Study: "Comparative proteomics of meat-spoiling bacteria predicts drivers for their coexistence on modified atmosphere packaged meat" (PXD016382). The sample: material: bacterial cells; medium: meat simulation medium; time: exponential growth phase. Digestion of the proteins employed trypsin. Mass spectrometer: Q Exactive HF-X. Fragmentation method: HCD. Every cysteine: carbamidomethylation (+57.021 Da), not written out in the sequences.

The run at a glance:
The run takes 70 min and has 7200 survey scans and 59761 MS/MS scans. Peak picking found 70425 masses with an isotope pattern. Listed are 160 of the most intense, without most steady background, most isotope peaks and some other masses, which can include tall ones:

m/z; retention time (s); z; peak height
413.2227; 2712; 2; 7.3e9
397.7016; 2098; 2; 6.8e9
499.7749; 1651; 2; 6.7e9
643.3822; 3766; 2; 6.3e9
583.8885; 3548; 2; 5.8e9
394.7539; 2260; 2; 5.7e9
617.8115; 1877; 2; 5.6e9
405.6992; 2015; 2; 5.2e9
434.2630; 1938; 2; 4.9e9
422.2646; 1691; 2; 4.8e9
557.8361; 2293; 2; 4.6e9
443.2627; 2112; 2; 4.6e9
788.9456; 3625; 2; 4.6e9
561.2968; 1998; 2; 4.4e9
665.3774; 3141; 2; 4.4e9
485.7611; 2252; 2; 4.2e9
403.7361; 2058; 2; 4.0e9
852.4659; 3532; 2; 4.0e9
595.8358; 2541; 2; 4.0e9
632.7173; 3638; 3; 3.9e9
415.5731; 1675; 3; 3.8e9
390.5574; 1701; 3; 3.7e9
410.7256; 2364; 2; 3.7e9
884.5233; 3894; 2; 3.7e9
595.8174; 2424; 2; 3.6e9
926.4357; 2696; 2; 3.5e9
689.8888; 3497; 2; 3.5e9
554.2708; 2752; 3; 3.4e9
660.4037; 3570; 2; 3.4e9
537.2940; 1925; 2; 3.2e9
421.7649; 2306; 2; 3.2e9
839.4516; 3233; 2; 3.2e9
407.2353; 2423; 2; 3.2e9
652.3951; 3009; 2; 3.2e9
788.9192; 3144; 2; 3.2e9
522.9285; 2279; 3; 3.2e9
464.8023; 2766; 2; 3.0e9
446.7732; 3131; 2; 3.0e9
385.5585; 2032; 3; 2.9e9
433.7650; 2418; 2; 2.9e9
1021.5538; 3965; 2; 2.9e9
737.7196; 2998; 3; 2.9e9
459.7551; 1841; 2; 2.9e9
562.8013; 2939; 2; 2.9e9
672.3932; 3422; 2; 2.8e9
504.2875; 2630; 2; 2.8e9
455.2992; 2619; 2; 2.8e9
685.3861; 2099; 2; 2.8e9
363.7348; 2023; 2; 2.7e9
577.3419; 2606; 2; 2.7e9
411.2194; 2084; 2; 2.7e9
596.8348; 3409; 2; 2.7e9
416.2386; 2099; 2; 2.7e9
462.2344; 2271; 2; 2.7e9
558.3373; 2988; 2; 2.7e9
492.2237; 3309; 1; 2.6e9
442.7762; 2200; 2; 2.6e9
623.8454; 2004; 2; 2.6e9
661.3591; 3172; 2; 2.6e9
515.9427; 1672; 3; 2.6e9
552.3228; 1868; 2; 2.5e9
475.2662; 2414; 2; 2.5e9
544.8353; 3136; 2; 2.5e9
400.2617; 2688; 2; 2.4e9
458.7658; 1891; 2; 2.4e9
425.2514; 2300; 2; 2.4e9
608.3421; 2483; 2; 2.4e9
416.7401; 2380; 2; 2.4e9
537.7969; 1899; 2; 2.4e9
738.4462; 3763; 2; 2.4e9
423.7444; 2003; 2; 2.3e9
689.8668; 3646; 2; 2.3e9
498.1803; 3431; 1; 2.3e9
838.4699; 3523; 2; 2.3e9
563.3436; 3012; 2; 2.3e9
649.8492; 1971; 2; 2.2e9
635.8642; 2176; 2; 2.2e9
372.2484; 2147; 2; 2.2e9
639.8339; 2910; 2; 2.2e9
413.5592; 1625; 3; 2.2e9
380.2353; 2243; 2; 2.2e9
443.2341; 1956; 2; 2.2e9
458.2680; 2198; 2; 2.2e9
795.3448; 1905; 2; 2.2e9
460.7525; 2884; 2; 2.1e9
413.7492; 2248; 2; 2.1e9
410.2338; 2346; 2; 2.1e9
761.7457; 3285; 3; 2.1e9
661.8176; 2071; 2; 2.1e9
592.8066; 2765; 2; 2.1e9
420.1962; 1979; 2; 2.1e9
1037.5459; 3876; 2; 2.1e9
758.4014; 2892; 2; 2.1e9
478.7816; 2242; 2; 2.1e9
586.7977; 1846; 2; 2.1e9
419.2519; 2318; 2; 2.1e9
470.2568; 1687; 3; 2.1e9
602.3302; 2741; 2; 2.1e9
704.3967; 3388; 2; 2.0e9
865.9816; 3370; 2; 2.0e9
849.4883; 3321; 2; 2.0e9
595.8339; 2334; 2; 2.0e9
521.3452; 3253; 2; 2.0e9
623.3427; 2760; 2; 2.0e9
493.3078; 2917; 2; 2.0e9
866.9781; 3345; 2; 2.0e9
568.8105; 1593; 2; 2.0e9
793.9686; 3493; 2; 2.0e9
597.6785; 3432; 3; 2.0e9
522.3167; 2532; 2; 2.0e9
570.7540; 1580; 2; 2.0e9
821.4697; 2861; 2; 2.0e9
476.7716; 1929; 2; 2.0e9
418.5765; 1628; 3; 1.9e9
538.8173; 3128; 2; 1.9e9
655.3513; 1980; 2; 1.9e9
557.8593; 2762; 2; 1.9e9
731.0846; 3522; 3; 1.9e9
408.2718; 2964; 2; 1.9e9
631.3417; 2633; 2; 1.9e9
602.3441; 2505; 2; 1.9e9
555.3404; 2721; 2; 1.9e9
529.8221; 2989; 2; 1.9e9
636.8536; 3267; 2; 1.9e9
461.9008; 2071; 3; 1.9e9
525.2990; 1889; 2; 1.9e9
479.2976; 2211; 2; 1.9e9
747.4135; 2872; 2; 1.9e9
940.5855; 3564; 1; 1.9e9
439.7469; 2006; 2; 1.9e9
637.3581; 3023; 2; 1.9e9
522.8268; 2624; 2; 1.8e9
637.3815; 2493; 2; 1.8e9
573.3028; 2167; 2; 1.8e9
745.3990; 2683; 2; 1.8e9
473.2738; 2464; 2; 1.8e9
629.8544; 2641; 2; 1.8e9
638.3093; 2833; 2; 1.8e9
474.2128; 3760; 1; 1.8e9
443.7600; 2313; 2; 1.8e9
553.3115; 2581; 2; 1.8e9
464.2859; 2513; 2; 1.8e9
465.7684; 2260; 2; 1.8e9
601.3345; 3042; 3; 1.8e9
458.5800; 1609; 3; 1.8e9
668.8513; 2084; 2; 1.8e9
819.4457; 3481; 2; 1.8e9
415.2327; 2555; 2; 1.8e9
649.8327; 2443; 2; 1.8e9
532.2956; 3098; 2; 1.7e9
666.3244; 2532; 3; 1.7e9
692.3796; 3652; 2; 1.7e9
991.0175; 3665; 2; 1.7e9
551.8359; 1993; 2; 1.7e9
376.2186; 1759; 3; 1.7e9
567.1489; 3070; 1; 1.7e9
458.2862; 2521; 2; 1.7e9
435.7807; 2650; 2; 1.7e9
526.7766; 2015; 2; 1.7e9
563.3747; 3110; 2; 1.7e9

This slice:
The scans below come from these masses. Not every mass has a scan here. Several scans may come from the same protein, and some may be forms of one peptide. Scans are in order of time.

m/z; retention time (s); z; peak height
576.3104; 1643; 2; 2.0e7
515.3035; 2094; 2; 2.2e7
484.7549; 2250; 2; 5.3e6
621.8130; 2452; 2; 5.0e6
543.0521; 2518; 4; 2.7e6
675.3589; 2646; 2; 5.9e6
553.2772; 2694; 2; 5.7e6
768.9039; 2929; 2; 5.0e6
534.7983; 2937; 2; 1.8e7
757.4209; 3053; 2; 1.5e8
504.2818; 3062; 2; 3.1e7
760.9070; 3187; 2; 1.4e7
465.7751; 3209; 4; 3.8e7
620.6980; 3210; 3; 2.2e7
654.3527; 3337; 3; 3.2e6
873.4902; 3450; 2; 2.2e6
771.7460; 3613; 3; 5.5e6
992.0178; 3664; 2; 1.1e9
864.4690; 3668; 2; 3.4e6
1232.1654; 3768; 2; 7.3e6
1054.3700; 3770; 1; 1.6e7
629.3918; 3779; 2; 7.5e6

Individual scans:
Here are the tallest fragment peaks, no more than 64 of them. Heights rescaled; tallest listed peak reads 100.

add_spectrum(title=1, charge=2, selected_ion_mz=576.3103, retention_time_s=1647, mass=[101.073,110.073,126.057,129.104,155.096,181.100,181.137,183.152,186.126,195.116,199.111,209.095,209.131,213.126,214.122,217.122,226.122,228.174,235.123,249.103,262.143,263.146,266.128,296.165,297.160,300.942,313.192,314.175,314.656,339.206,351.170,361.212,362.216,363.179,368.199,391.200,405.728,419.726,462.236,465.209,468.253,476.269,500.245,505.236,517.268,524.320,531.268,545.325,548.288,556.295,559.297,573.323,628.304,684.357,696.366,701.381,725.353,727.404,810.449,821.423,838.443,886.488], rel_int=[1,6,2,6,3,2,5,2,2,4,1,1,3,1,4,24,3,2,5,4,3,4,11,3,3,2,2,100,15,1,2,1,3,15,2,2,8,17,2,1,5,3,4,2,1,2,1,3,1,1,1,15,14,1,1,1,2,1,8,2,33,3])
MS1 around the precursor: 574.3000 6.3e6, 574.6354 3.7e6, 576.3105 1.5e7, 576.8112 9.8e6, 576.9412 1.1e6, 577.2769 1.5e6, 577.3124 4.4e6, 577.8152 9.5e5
Sequences that fit: unidentified

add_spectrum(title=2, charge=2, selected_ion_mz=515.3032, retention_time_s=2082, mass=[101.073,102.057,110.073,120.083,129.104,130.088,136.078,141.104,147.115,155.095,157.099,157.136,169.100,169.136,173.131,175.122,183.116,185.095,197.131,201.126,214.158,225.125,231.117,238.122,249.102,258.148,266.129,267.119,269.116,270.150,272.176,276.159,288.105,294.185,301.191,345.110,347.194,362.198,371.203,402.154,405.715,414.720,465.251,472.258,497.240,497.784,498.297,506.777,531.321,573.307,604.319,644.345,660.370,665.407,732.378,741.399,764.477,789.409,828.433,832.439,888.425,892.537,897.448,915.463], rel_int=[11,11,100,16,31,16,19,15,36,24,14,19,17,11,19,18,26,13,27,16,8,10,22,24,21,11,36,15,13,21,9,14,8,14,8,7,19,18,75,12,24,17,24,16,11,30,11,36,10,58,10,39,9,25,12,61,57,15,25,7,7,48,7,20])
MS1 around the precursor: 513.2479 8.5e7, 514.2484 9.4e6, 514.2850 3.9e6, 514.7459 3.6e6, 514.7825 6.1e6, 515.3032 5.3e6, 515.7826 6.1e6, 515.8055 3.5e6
Sequences that fit: {"HQVYILTR": "99%"}
Explained peaks:
101.073 → imm. Q
110.073 → imm. H
136.078 → imm. Y
175.122 → y1
249.102 → b2-NH3
266.129 → b2
665.407 → y5
764.477 → y6
892.537 → y7

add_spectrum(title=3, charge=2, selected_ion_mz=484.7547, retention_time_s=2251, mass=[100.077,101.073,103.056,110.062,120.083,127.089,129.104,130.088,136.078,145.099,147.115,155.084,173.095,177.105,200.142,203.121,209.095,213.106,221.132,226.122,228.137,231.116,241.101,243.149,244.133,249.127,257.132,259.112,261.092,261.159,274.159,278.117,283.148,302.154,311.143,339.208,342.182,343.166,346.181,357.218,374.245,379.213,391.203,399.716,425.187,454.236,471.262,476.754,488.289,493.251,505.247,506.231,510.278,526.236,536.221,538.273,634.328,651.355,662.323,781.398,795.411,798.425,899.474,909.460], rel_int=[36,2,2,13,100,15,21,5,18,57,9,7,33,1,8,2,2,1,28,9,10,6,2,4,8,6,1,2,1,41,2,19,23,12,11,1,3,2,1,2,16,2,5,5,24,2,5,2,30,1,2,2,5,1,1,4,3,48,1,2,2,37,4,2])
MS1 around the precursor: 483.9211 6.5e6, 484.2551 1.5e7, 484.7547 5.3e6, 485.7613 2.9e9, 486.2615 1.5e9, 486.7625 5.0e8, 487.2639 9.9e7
Sequences that fit: none found

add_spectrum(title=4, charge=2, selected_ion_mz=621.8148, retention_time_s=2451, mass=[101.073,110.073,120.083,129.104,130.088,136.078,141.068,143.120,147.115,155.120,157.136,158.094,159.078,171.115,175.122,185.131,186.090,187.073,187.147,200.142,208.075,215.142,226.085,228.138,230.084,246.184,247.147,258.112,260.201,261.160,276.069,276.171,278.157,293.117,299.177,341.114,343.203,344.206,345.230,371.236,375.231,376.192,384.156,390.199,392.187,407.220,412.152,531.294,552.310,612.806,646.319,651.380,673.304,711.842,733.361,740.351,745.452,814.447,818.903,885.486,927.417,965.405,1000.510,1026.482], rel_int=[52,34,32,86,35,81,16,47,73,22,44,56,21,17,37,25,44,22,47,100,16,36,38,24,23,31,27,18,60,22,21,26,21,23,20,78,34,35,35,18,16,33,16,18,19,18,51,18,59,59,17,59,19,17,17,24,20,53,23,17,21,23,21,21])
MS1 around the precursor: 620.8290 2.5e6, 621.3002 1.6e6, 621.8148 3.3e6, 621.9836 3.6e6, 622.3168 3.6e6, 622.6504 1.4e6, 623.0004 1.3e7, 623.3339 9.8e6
Sequences that fit: {"QNDAYVYEIK": "99%"}
Explained peaks:
101.073 → a1
129.104 → y1-H2O
130.088 → y1-NH3
136.078 → imm. Y
147.115 → y1
226.085 → b2-NH3
260.201 → y2
341.114 → b3-NH3
371.236 → y3-H2O
392.187 → VYE internal
412.152 → b4-NH3
552.310 → y4
612.806 → p-H2O²⁺
651.380 → y5
673.304 → b6-H2O
814.447 → y6
885.486 → y7
1000.510 → y8

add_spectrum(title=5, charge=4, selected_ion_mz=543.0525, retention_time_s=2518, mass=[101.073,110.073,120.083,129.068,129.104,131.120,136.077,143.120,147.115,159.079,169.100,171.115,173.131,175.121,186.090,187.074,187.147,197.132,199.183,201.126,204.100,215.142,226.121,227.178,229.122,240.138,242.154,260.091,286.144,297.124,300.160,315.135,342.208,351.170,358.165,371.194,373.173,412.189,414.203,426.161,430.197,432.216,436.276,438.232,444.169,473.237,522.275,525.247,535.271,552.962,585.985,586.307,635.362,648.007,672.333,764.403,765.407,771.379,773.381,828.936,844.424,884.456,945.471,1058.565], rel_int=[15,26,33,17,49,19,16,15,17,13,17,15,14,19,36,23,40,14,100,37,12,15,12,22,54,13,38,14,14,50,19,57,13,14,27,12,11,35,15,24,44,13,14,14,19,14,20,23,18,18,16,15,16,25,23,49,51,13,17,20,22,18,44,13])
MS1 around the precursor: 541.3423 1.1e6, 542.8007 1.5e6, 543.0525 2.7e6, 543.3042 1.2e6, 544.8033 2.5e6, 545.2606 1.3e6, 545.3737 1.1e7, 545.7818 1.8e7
Sequences that fit: {"IIDAVGGKENIITATHCVTR at M+1": "99%"}
Explained peaks:
110.073 → imm. H
175.121 → y1
199.183 → a2
227.178 → b2
286.144 → DAV internal
300.160 → IDA internal
342.208 → b3
414.203 → y7-NH3²⁺
473.237 → y8²⁺
535.271 → y4
552.962 → y15³⁺
585.985 → y16³⁺
648.007 → y18³⁺
672.333 → y5
773.381 → y6
828.936 → y15²⁺
844.424 → y7
945.471 → y8

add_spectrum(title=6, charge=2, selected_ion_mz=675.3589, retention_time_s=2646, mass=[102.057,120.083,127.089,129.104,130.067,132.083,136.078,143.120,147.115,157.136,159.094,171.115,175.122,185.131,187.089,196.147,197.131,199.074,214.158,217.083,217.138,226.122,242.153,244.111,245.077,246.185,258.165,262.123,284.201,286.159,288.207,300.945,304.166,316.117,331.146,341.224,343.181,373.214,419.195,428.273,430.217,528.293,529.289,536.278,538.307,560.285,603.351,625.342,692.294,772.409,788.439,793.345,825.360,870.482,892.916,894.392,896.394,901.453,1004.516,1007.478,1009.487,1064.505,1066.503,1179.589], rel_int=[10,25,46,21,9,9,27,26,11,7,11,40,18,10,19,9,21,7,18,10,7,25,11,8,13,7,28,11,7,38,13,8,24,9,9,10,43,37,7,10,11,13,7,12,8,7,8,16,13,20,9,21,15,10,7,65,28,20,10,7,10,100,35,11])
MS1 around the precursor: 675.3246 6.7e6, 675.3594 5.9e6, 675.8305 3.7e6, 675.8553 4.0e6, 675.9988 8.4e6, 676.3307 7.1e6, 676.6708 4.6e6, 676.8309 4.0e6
Sequences that fit: {"VALGLACEYPEK": "90%"}
Explained peaks:
102.057 → imm. E
129.104 → y1-H2O
136.078 → imm. Y
143.120 → a2
147.115 → y1
171.115 → b2
242.153 → ALG internal
284.201 → b3
341.224 → b4
373.214 → y3
536.278 → y4
825.360 → y6
896.394 → y7
1009.487 → y8
1066.503 → y9
1179.589 → y10
Probably co-isolated: VWGITTGTDDER, 2+, precursor 675.32. Ions: y1 175.122, b2 286.159, y2 304.166, b3 343.181, y3 419.195, y6 692.294, y7 793.345, y8 894.392, y9 1007.478, y10 1064.505

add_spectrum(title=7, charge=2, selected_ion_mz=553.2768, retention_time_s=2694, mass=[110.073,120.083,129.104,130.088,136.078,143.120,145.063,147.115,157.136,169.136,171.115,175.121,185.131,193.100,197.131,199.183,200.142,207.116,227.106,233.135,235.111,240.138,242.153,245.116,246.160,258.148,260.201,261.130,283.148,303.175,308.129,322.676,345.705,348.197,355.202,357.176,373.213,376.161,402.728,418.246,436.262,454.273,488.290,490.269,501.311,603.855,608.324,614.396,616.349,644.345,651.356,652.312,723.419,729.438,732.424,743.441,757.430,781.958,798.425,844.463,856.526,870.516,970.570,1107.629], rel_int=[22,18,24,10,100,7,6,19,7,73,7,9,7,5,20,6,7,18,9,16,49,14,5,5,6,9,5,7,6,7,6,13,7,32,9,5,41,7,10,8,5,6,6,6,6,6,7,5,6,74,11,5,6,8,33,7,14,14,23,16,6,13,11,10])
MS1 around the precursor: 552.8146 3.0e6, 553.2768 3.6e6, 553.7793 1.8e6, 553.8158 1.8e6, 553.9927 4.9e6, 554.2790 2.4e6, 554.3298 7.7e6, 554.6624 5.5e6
Sequences that fit: {"SGYFNNYLK": "99%"}
Explained peaks:
120.083 → imm. F
129.104 → y1-H2O
130.088 → y1-NH3
136.078 → imm. Y
145.063 → b2
147.115 → y1
260.201 → y2
308.129 → b3
651.356 → y5
798.425 → y6
Probably co-isolated: YALLPESGVR, 2+, precursor 552.81. Ions: y1 175.121, b2 235.111, b3 348.197, y4 418.246, y6 644.345, y7 757.430, y8 870.516

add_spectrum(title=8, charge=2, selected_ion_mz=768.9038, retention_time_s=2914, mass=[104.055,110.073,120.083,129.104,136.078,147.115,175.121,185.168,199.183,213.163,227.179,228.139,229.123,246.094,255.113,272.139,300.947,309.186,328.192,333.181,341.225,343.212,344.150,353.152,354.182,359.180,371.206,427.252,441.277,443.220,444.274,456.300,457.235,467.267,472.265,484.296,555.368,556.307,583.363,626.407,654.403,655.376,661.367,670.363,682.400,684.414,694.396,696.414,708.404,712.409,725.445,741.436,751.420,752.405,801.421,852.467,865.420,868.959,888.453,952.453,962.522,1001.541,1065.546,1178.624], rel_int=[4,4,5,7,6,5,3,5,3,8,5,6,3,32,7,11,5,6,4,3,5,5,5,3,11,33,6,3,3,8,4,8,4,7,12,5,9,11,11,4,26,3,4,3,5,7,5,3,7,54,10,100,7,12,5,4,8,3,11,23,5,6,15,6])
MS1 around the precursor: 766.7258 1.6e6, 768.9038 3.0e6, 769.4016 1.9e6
Sequences that fit: {"MNILISGGTGM[+15.9949]IGEK": "99%"}
Explained peaks:
104.055 → imm. M
129.104 → y1-H2O
147.115 → y1
246.094 → b2
333.181 → y3
341.225 → NIL internal
359.180 → b3
472.265 → b4
801.421 → y9-CH4SO
865.420 → y9
888.453 → y10-CH4SO
952.453 → y10
1001.541 → y11-CH4SO
1065.546 → y11
1178.624 → y12

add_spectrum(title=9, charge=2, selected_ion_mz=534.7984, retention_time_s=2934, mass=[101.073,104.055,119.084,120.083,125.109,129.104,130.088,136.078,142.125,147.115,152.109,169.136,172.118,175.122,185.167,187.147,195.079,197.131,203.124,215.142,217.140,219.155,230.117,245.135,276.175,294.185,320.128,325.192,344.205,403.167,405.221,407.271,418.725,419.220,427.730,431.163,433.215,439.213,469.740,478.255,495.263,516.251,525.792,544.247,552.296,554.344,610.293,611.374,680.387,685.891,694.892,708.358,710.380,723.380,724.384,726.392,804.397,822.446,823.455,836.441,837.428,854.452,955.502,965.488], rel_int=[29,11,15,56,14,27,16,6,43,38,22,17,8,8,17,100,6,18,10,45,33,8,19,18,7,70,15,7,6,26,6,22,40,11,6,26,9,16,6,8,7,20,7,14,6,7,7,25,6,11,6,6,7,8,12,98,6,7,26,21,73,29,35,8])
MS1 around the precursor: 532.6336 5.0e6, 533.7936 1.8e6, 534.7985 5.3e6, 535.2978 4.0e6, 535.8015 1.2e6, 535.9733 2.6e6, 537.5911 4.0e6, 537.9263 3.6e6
Sequences that fit: {"LTQN[+0.9840]GFIFK": "99%"}
Explained peaks:
101.073 → imm. Q
120.083 → imm. F
129.104 → y1-H2O
130.088 → y1-NH3
147.115 → y1
187.147 → a2
197.131 → b2-H2O
215.142 → b2
230.117 → TQ internal
276.175 → y2-H2O
294.185 → y2
320.128 → N[+0.9840]GF internal
325.192 → b3-H2O
407.271 → y3
419.220 → y7-NH3²⁺
427.730 → y7²⁺
433.215 → N[+0.9840]GFI internal
469.740 → y8-NH3²⁺
478.255 → y8²⁺
525.792 → p-H2O²⁺
554.344 → y4
726.392 → y6
837.428 → y7-NH3
854.452 → y7
955.502 → y8

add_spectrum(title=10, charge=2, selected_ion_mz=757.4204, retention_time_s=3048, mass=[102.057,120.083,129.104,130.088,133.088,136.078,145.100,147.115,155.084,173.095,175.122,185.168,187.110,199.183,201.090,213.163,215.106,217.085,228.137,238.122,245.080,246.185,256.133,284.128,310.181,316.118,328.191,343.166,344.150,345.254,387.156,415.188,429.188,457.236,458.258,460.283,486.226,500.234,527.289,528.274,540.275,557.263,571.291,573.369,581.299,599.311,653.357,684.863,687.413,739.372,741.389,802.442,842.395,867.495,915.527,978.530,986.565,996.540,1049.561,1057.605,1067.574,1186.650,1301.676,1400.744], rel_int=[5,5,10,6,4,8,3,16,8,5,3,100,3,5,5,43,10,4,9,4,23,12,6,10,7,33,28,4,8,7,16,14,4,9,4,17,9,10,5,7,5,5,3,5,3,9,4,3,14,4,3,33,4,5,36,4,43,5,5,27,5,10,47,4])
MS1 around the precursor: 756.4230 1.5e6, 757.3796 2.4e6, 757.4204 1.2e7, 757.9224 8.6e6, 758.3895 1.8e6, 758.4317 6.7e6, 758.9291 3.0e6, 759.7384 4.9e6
Sequences that fit: {"IVDEAALDNIDVVK": "99%"}
Explained peaks:
102.057 → imm. E
129.104 → y1-H2O
130.088 → y1-NH3
147.115 → y1
173.095 → EA-CO internal
185.168 → a2
187.110 → VD-CO internal
201.090 → EA internal
213.163 → b2
215.106 → VD internal
217.085 → DE-CO internal
228.137 → NI internal
245.080 → DE internal
246.185 → y2
310.181 → b3-H2O
316.118 → DEA internal
328.191 → b3
343.166 → LDN internal
344.150 → VDE internal
345.254 → y3
387.156 → DEAA internal
415.188 → VDEA internal
457.236 → b4
460.283 → y4
528.274 → b5
573.369 → y5
581.299 → b6-H2O
599.311 → b6
687.413 → y6
802.442 → y7
915.527 → y8
986.565 → y9
1057.605 → y10
1186.650 → y11
1301.676 → y12
1400.744 → y13

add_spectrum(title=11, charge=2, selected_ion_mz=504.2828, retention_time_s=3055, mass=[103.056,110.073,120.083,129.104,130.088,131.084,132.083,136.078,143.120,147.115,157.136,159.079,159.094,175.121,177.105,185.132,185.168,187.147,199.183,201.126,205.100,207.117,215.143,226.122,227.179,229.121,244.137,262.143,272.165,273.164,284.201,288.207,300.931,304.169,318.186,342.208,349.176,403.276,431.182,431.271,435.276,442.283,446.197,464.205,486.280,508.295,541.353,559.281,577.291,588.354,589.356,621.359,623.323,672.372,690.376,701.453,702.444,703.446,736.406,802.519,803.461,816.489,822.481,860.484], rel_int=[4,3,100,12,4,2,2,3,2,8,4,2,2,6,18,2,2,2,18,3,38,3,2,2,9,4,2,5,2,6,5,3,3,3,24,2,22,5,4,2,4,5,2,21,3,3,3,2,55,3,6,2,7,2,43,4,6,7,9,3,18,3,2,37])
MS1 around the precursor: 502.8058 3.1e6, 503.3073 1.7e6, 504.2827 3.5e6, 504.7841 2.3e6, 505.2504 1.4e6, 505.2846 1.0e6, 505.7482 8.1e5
Sequences that fit: {"FGLILDSDK": "99%"}
Explained peaks:
120.083 → imm. F
129.104 → y1-H2O
130.088 → y1-NH3
147.115 → y1
177.105 → a2
199.183 → LI-CO internal
201.126 → LD-CO internal
205.100 → b2
227.179 → LI internal
229.121 → LD internal
262.143 → y2
284.201 → GLI internal
318.186 → b3
342.208 → ILD internal
349.176 → y3
403.276 → a4
431.182 → LDSD internal
431.271 → b4
446.197 → y4-H2O
464.205 → y4
559.281 → y5-H2O
577.291 → y5
672.372 → y6-H2O
690.376 → y6
803.461 → y7
860.484 → y8

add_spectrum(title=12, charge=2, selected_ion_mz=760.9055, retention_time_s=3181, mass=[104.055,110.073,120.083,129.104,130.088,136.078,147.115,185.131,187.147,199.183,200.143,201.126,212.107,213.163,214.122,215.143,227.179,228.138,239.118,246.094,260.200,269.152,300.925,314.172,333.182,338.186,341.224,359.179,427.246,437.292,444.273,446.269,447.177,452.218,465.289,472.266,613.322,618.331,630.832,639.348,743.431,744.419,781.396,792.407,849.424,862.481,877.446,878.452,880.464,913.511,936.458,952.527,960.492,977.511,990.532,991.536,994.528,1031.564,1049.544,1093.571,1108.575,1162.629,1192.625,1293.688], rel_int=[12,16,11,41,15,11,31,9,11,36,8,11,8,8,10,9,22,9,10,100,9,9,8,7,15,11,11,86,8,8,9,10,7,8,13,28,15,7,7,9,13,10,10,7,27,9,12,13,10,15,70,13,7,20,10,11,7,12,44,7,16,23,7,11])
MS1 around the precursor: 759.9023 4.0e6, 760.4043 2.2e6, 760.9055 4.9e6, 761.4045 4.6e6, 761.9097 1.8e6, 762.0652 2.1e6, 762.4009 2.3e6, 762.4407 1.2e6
Against scan 8, the neutral mass is about 16.00 Da lighter. Recurring here: scan 8's b2, b3, b4, y1 and y3. Moved by the same mass: that scan's y9 to 849.424, y10 to 936.458, y11 to 1049.544, y12 to 1162.629.
Sequences that fit: {"MNILISGGTGMIGEK": "99%"}
Explained peaks:
104.055 → imm. M
129.104 → y1-H2O
130.088 → y1-NH3
147.115 → y1
199.183 → IL-CO internal
200.143 → NI-CO internal
201.126 → IS internal
227.179 → IL internal
228.138 → NI internal
246.094 → b2
333.182 → y3
341.224 → NIL internal
359.179 → b3
444.273 → a4
446.269 → y4
472.266 → b4
792.407 → y8
849.424 → y9
936.458 → y10
1049.544 → y11
1162.629 → y12

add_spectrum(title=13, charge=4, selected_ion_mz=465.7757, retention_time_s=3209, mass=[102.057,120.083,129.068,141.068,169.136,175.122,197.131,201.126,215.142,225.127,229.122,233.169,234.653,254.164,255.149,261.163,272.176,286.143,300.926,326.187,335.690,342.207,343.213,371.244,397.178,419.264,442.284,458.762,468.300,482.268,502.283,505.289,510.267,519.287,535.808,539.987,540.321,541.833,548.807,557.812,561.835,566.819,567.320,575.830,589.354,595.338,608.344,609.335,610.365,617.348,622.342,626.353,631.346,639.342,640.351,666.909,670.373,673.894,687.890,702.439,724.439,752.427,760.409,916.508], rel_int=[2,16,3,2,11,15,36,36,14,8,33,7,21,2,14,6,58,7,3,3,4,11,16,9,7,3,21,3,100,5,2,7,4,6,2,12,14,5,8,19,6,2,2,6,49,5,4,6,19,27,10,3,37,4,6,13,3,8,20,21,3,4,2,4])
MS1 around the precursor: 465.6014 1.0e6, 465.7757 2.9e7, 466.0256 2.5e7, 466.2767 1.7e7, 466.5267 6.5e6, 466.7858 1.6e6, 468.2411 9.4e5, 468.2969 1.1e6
Sequences that fit: {"ELGDILHRPTFIPVPR": "99%"}
Explained peaks:
102.057 → a1
120.083 → imm. F
169.136 → PV-CO internal
175.122 → y1
197.131 → PV internal
215.142 → a2
225.127 → b2-H2O
233.169 → FI-CO internal
234.653 → y4²⁺
254.164 → y2-H2O
255.149 → y2-NH3
261.163 → FI internal
272.176 → y2
286.143 → LGD internal
371.244 → y3
397.178 → b4-H2O
458.762 → b8-H2O²⁺
468.300 → y4
502.283 → RPTF internal
510.267 → b5-H2O
539.987 → y14³⁺
540.321 → y14³⁺+i
541.833 → y9²⁺
557.812 → b10-H2O²⁺
566.819 → b10²⁺
567.320 → b10²⁺+i
610.365 → y10²⁺
631.346 → b11-H2O²⁺
640.351 → b11²⁺
666.909 → y11²⁺
687.890 → b12-H2O²⁺
760.409 → b7-H2O
916.508 → b8-H2O
Probably co-isolated: DLLFVPAR, 2+, precursor 465.78. Ions: b2 229.122, b3 342.207, y3 343.213, y4 442.284, y5 589.354, y6 702.439

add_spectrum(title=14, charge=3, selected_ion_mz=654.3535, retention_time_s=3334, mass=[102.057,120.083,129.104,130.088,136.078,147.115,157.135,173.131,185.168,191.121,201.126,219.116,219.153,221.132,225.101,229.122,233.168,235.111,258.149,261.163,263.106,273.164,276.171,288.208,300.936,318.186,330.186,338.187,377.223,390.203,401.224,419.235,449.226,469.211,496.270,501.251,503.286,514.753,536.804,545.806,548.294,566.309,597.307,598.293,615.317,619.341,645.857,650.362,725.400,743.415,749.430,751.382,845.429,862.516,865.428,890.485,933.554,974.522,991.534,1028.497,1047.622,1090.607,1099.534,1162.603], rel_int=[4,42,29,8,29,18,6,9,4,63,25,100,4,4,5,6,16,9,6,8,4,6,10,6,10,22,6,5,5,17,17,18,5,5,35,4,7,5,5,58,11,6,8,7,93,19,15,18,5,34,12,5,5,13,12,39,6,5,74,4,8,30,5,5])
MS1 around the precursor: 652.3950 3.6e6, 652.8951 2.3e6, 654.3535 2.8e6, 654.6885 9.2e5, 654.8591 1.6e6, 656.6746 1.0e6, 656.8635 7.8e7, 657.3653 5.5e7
Sequences that fit: {"SHLLNGENYALVFLNEK": "99%"}
Explained peaks:
102.057 → imm. E
120.083 → imm. F
129.104 → y1-H2O
130.088 → y1-NH3
136.078 → imm. Y
147.115 → y1
225.101 → b2
258.149 → y2-H2O
338.187 → b3
390.203 → y3
503.286 → y4
514.753 → b9²⁺
548.294 → b5-NH3
650.362 → y5
749.430 → y6
751.382 → b7
862.516 → y7
865.428 → b8
933.554 → y8
1028.497 → b9
1099.534 → b10

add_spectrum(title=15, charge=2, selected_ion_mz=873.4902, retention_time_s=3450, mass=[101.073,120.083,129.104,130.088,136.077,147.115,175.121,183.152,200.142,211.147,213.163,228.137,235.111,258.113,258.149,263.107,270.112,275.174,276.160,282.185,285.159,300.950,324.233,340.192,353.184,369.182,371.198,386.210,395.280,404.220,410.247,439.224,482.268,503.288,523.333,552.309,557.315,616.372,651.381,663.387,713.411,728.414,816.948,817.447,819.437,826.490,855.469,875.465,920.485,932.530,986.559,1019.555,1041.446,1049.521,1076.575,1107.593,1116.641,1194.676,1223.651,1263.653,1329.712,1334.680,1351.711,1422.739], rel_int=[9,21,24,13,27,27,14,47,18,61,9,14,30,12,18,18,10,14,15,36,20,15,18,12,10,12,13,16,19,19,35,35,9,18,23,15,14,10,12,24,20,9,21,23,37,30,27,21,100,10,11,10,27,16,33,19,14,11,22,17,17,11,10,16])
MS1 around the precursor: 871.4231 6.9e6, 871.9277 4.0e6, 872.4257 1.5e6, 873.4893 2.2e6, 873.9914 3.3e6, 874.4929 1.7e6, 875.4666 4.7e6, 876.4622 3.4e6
Sequences that fit: {"IPLAQFGVPGDVIYEK": "99%"}
Explained peaks:
101.073 → imm. Q
120.083 → imm. F
129.104 → y1-H2O
130.088 → y1-NH3
136.077 → imm. Y
147.115 → y1
183.152 → a2
211.147 → b2
213.163 → VI internal
258.149 → y2-H2O
270.112 → PGD internal
276.160 → y2
282.185 → PLA internal
324.233 → b3
369.182 → VPGD internal
410.247 → PLAQ internal
439.224 → y3
482.268 → PGDVI internal
523.333 → b5
552.309 → y4
557.315 → PLAQF internal
651.381 → y5
816.948 → y15²⁺
817.447 → y15²⁺+i
826.490 → b8
920.485 → y8
1019.555 → y9
1076.575 → y10
1194.676 → b12
1223.651 → y11
1334.680 → y12-NH3
1351.711 → y12
1422.739 → y13

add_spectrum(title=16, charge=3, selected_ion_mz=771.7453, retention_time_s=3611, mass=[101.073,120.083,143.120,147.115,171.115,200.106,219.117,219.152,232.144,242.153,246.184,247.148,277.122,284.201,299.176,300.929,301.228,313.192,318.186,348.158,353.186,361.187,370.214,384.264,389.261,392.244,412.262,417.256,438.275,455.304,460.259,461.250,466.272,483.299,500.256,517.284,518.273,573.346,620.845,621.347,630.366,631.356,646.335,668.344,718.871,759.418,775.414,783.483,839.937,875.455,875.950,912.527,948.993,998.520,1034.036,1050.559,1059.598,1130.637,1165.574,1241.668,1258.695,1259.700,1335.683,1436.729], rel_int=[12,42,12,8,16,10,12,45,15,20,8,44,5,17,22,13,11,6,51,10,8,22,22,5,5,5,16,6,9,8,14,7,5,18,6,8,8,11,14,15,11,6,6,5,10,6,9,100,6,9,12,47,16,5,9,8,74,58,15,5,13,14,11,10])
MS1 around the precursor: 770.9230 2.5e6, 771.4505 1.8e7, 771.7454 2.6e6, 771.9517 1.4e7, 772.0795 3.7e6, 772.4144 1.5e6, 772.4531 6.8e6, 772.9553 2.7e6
Sequences that fit: {"VFAVFAELTGIDTDTTKEEVK": "99%"}
Explained peaks:
120.083 → imm. F
147.115 → y1
219.152 → a2
246.184 → y2
247.148 → b2
318.186 → b3
348.158 → FAE internal
389.261 → a4
417.256 → b4
668.344 → y12²⁺
718.871 → y13²⁺
775.414 → y14²⁺
839.937 → y15²⁺
875.455 → y16²⁺
875.950 → y16²⁺+i
948.993 → y17²⁺
998.520 → y18²⁺
1034.036 → y19²⁺
1130.637 → b11-H2O
1165.574 → y10
1335.683 → y12
1436.729 → y13
Probably co-isolated: LGIQAFEPILVEGR, 2+, precursor 771.45. Ions: b2 171.115, y2 232.144, b3 284.201, y3 361.187, b4 412.262, y4 460.259, b5 483.299, y5 573.346, b6 630.366, b7 759.418, y7 783.483, y8 912.527, y9 1059.598, y11 1258.695

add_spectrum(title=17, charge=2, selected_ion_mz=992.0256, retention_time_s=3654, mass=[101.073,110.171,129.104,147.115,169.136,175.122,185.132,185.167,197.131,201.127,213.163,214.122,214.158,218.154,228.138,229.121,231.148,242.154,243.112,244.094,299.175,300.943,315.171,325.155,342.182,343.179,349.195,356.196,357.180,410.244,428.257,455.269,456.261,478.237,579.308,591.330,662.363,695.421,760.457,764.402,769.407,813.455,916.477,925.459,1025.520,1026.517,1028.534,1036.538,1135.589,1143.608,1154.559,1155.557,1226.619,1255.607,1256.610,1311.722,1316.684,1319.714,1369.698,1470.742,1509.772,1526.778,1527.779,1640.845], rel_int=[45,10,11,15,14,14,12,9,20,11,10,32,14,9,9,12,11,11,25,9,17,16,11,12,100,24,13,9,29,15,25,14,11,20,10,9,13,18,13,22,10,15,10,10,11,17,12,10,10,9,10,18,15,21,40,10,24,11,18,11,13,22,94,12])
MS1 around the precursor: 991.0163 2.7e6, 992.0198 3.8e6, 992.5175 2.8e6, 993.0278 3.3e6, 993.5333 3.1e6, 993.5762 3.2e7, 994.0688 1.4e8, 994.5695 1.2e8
Sequences that fit: {"LAGDVPTWNLFGWHIEK": "99%"}
Explained peaks:
129.104 → y1-H2O
147.115 → y1
185.132 → b2
214.158 → a3
242.154 → b3
244.094 → AGD internal
357.180 → b4
764.402 → y12²⁺
769.407 → y6
916.477 → y7
1143.608 → y9
1509.772 → y12-H2O
1527.779 → y12
Probably co-isolated: VNQIGTLTETFDAIEMAK, 2+, precursor 991.02. Ions: b2 214.122, y2 218.154, b3 342.182, y3 349.195, b4 455.269, y4 478.237, y6 662.363, y10 1154.559, y11 1255.607

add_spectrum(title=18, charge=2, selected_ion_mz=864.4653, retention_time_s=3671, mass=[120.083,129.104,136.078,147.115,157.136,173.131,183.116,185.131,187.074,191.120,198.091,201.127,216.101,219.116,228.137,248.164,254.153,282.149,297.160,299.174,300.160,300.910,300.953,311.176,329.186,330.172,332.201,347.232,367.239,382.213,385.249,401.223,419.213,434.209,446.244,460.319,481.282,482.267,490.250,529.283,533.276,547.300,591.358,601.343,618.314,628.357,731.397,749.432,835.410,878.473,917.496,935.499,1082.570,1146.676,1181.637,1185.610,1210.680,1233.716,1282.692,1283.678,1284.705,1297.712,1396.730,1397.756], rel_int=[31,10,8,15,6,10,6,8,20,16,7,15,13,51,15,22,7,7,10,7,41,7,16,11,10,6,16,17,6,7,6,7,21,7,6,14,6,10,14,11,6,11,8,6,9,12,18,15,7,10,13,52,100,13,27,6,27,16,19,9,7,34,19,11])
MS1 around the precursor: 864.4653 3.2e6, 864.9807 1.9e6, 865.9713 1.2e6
Sequences that fit: {"FAINTVFGESAMLVTK": "99%"}
Explained peaks:
120.083 → imm. F
129.104 → y1-H2O
147.115 → y1
157.136 → AI-CO internal
173.131 → TV-CO internal
183.116 → TV-H2O internal
185.131 → AI internal
187.074 → GE internal
191.120 → a2
198.091 → NT-H2O internal
201.127 → TV internal
216.101 → NT internal
219.116 → b2
228.137 → IN internal
248.164 → y2
299.174 → AIN internal
311.176 → INT-H2O internal
329.186 → INT internal
332.201 → b3
347.232 → y3
446.244 → b4
460.319 → y4
529.283 → b5-H2O
533.276 → y10-NH3²⁺
547.300 → b5
591.358 → y5
628.357 → b6-H2O
749.432 → y7
878.473 → y8
917.496 → y9-H2O
935.499 → y9
1082.570 → y10
1181.637 → y11
1282.692 → y12
1396.730 → y13

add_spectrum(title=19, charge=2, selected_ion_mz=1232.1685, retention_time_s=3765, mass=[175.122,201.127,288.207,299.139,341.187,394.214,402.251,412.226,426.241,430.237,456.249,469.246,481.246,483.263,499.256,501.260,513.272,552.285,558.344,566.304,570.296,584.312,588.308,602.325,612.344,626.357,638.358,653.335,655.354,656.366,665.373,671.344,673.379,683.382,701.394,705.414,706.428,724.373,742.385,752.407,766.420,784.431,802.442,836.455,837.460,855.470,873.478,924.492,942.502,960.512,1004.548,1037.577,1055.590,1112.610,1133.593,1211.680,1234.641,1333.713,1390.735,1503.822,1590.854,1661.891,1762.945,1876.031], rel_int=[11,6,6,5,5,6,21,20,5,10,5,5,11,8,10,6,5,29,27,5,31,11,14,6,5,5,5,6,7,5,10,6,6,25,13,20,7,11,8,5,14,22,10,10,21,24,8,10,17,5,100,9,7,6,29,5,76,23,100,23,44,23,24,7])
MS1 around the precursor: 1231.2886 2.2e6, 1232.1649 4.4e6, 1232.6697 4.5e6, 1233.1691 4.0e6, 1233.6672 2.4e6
Sequences that fit: {"SLAGTSALTASLGVTEPAMFGVNLR": "99%"}
Explained peaks:
175.122 → y1
201.127 → b2
288.207 → y2
402.251 → y3
412.226 → b5-H2O
430.237 → b5
499.256 → b6-H2O
558.344 → y5
570.296 → b7-H2O
588.308 → b7
683.382 → b8-H2O
701.394 → b8
705.414 → y6
752.407 → y14²⁺
784.431 → b9-H2O
802.442 → b9
836.455 → y7
855.470 → b10-H2O
873.478 → b10
942.502 → b11-H2O
960.512 → b11
1004.548 → y9
1055.590 → b12-H2O
1112.610 → b13-H2O
1133.593 → y10
1211.680 → b14-H2O
1234.641 → y11
1333.713 → y12
1390.735 → y13
1503.822 → y14
1590.854 → y15
1661.891 → y16
1762.945 → y17
1876.031 → y18

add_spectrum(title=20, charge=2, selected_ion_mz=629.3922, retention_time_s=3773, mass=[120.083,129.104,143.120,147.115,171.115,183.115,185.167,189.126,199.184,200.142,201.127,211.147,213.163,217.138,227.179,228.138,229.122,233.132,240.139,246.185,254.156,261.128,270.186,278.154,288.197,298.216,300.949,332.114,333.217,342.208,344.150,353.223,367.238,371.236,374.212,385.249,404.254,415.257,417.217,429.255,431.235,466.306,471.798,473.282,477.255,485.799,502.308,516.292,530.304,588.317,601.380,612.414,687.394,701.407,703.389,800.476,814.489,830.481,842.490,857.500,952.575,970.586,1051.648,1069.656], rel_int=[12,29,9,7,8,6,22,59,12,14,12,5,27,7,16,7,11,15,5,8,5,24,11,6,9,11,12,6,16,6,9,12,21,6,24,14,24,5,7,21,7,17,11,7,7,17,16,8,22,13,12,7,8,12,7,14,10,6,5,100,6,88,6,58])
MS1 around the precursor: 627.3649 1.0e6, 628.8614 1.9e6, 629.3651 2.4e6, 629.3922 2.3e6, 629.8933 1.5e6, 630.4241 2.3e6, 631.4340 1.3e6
Sequences that fit: {"KFGGSPLLGIVLG": "99%"}
Explained peaks:
120.083 → imm. F
171.115 → y2-H2O
185.167 → IV-CO internal
189.126 → y2
199.184 → LL-CO internal
211.147 → PL internal
213.163 → IV internal
227.179 → LL internal
270.186 → y3-H2O
288.197 → y3
429.255 → b9²⁺
477.255 → b5
485.799 → b10²⁺
687.394 → b7
800.476 → b8
857.500 → b9
952.575 → b10-H2O
970.586 → b10
1051.648 → b11-H2O
1069.656 → b11

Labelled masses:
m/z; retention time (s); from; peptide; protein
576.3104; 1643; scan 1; unknown; -
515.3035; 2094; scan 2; HQVYILTR; Putative nucleotide- or NAD- binding protein (Epimerase family protein YfhF) (A0A2X0QIS7)
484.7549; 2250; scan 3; unknown; -
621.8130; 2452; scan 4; QNDAYVYEIK; Lipoprotein (A0A1D2LFS4)
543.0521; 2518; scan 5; IIDAVGGKENIITATHCVTR at M+1; PTS trehalose transporter subunit IIBC (A0A1D2LGH0)
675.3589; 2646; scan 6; VALGLACEYPEK; menH
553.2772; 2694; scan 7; SGYFNNYLK; menH
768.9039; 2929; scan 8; MNILISGGTGM[+15.9949]IGEK; Putative nucleotide- or NAD- binding protein (Epimerase family protein YfhF) (A0A2X0QIS7)
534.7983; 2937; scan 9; LTQN[+0.9840]GFIFK; Putative nucleotide- or NAD- binding protein (Epimerase family protein YfhF) (A0A2X0QIS7)
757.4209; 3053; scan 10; IVDEAALDNIDVVK; PTS trehalose transporter subunit IIBC (A0A1D2LGH0)
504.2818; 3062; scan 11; FGLILDSDK; Putative nucleotide- or NAD- binding protein (Epimerase family protein YfhF) (A0A2X0QIS7)
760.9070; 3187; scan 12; MNILISGGTGMIGEK; Putative nucleotide- or NAD- binding protein (Epimerase family protein YfhF) (A0A2X0QIS7)
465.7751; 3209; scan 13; ELGDILHRPTFIPVPR; Putative nucleotide- or NAD- binding protein (Epimerase family protein YfhF) (A0A2X0QIS7)
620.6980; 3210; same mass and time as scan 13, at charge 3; ELGDILHRPTFIPVPR; Putative nucleotide- or NAD- binding protein (Epimerase family protein YfhF) (A0A2X0QIS7)
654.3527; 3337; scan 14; SHLLNGENYALVFLNEK; Lipoprotein (A0A1D2LFS4)
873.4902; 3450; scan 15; IPLAQFGVPGDVIYEK; Glutamate--cysteine ligase (A0A2X0SA10)
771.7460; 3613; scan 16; VFAVFAELTGIDTDTTKEEVK; PTS trehalose transporter subunit IIBC (A0A1D2LGH0)
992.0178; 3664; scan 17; LAGDVPTWNLFGWHIEK; PTS trehalose transporter subunit IIBC (A0A1D2LGH0)
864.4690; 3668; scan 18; FAINTVFGESAMLVTK; Putative nucleotide- or NAD- binding protein (Epimerase family protein YfhF) (A0A2X0QIS7)
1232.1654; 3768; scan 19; SLAGTSALTASLGVTEPAMFGVNLR; PTS trehalose transporter subunit IIBC (A0A1D2LGH0)
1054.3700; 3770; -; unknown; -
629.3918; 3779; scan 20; KFGGSPLLGIVLG; PTS trehalose transporter subunit IIBC (A0A1D2LGH0)

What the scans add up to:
- Scans 2, 8, 9, 11, 12, 13 and 18: 6 peptides of Putative nucleotide- or NAD- binding protein (Epimerase family protein YfhF) (BTBSAS_260007, A0A2X0QIS7). These scans cover residues 1-15, 25-32, 170-178, 244-275 and 284-292 of its 306 residues.
- Scans 4 and 14: 2 peptides of Lipoprotein (CNY62_09965, A0A1D2LFS4). These scans cover residues 128-137 and 150-166 of its 182 residues.
- Scans 5, 10, 16, 17, 19 and 20: 6 peptides of PTS trehalose transporter subunit IIBC (CNY62_07265, A0A1D2LGH0). These scans cover residues 11-30, 40-53, 74-94, 182-194, 213-229 and 373-397 of its 471 residues.
- Scans 6 and 7: 2 peptides of Putative 2-succinyl-6-hydroxy-2,4-cyclohexadiene-1-carboxylate synthase (menH, A0A291BZY6). These scans cover residues 99-110 and 255-263 of its 268 residues.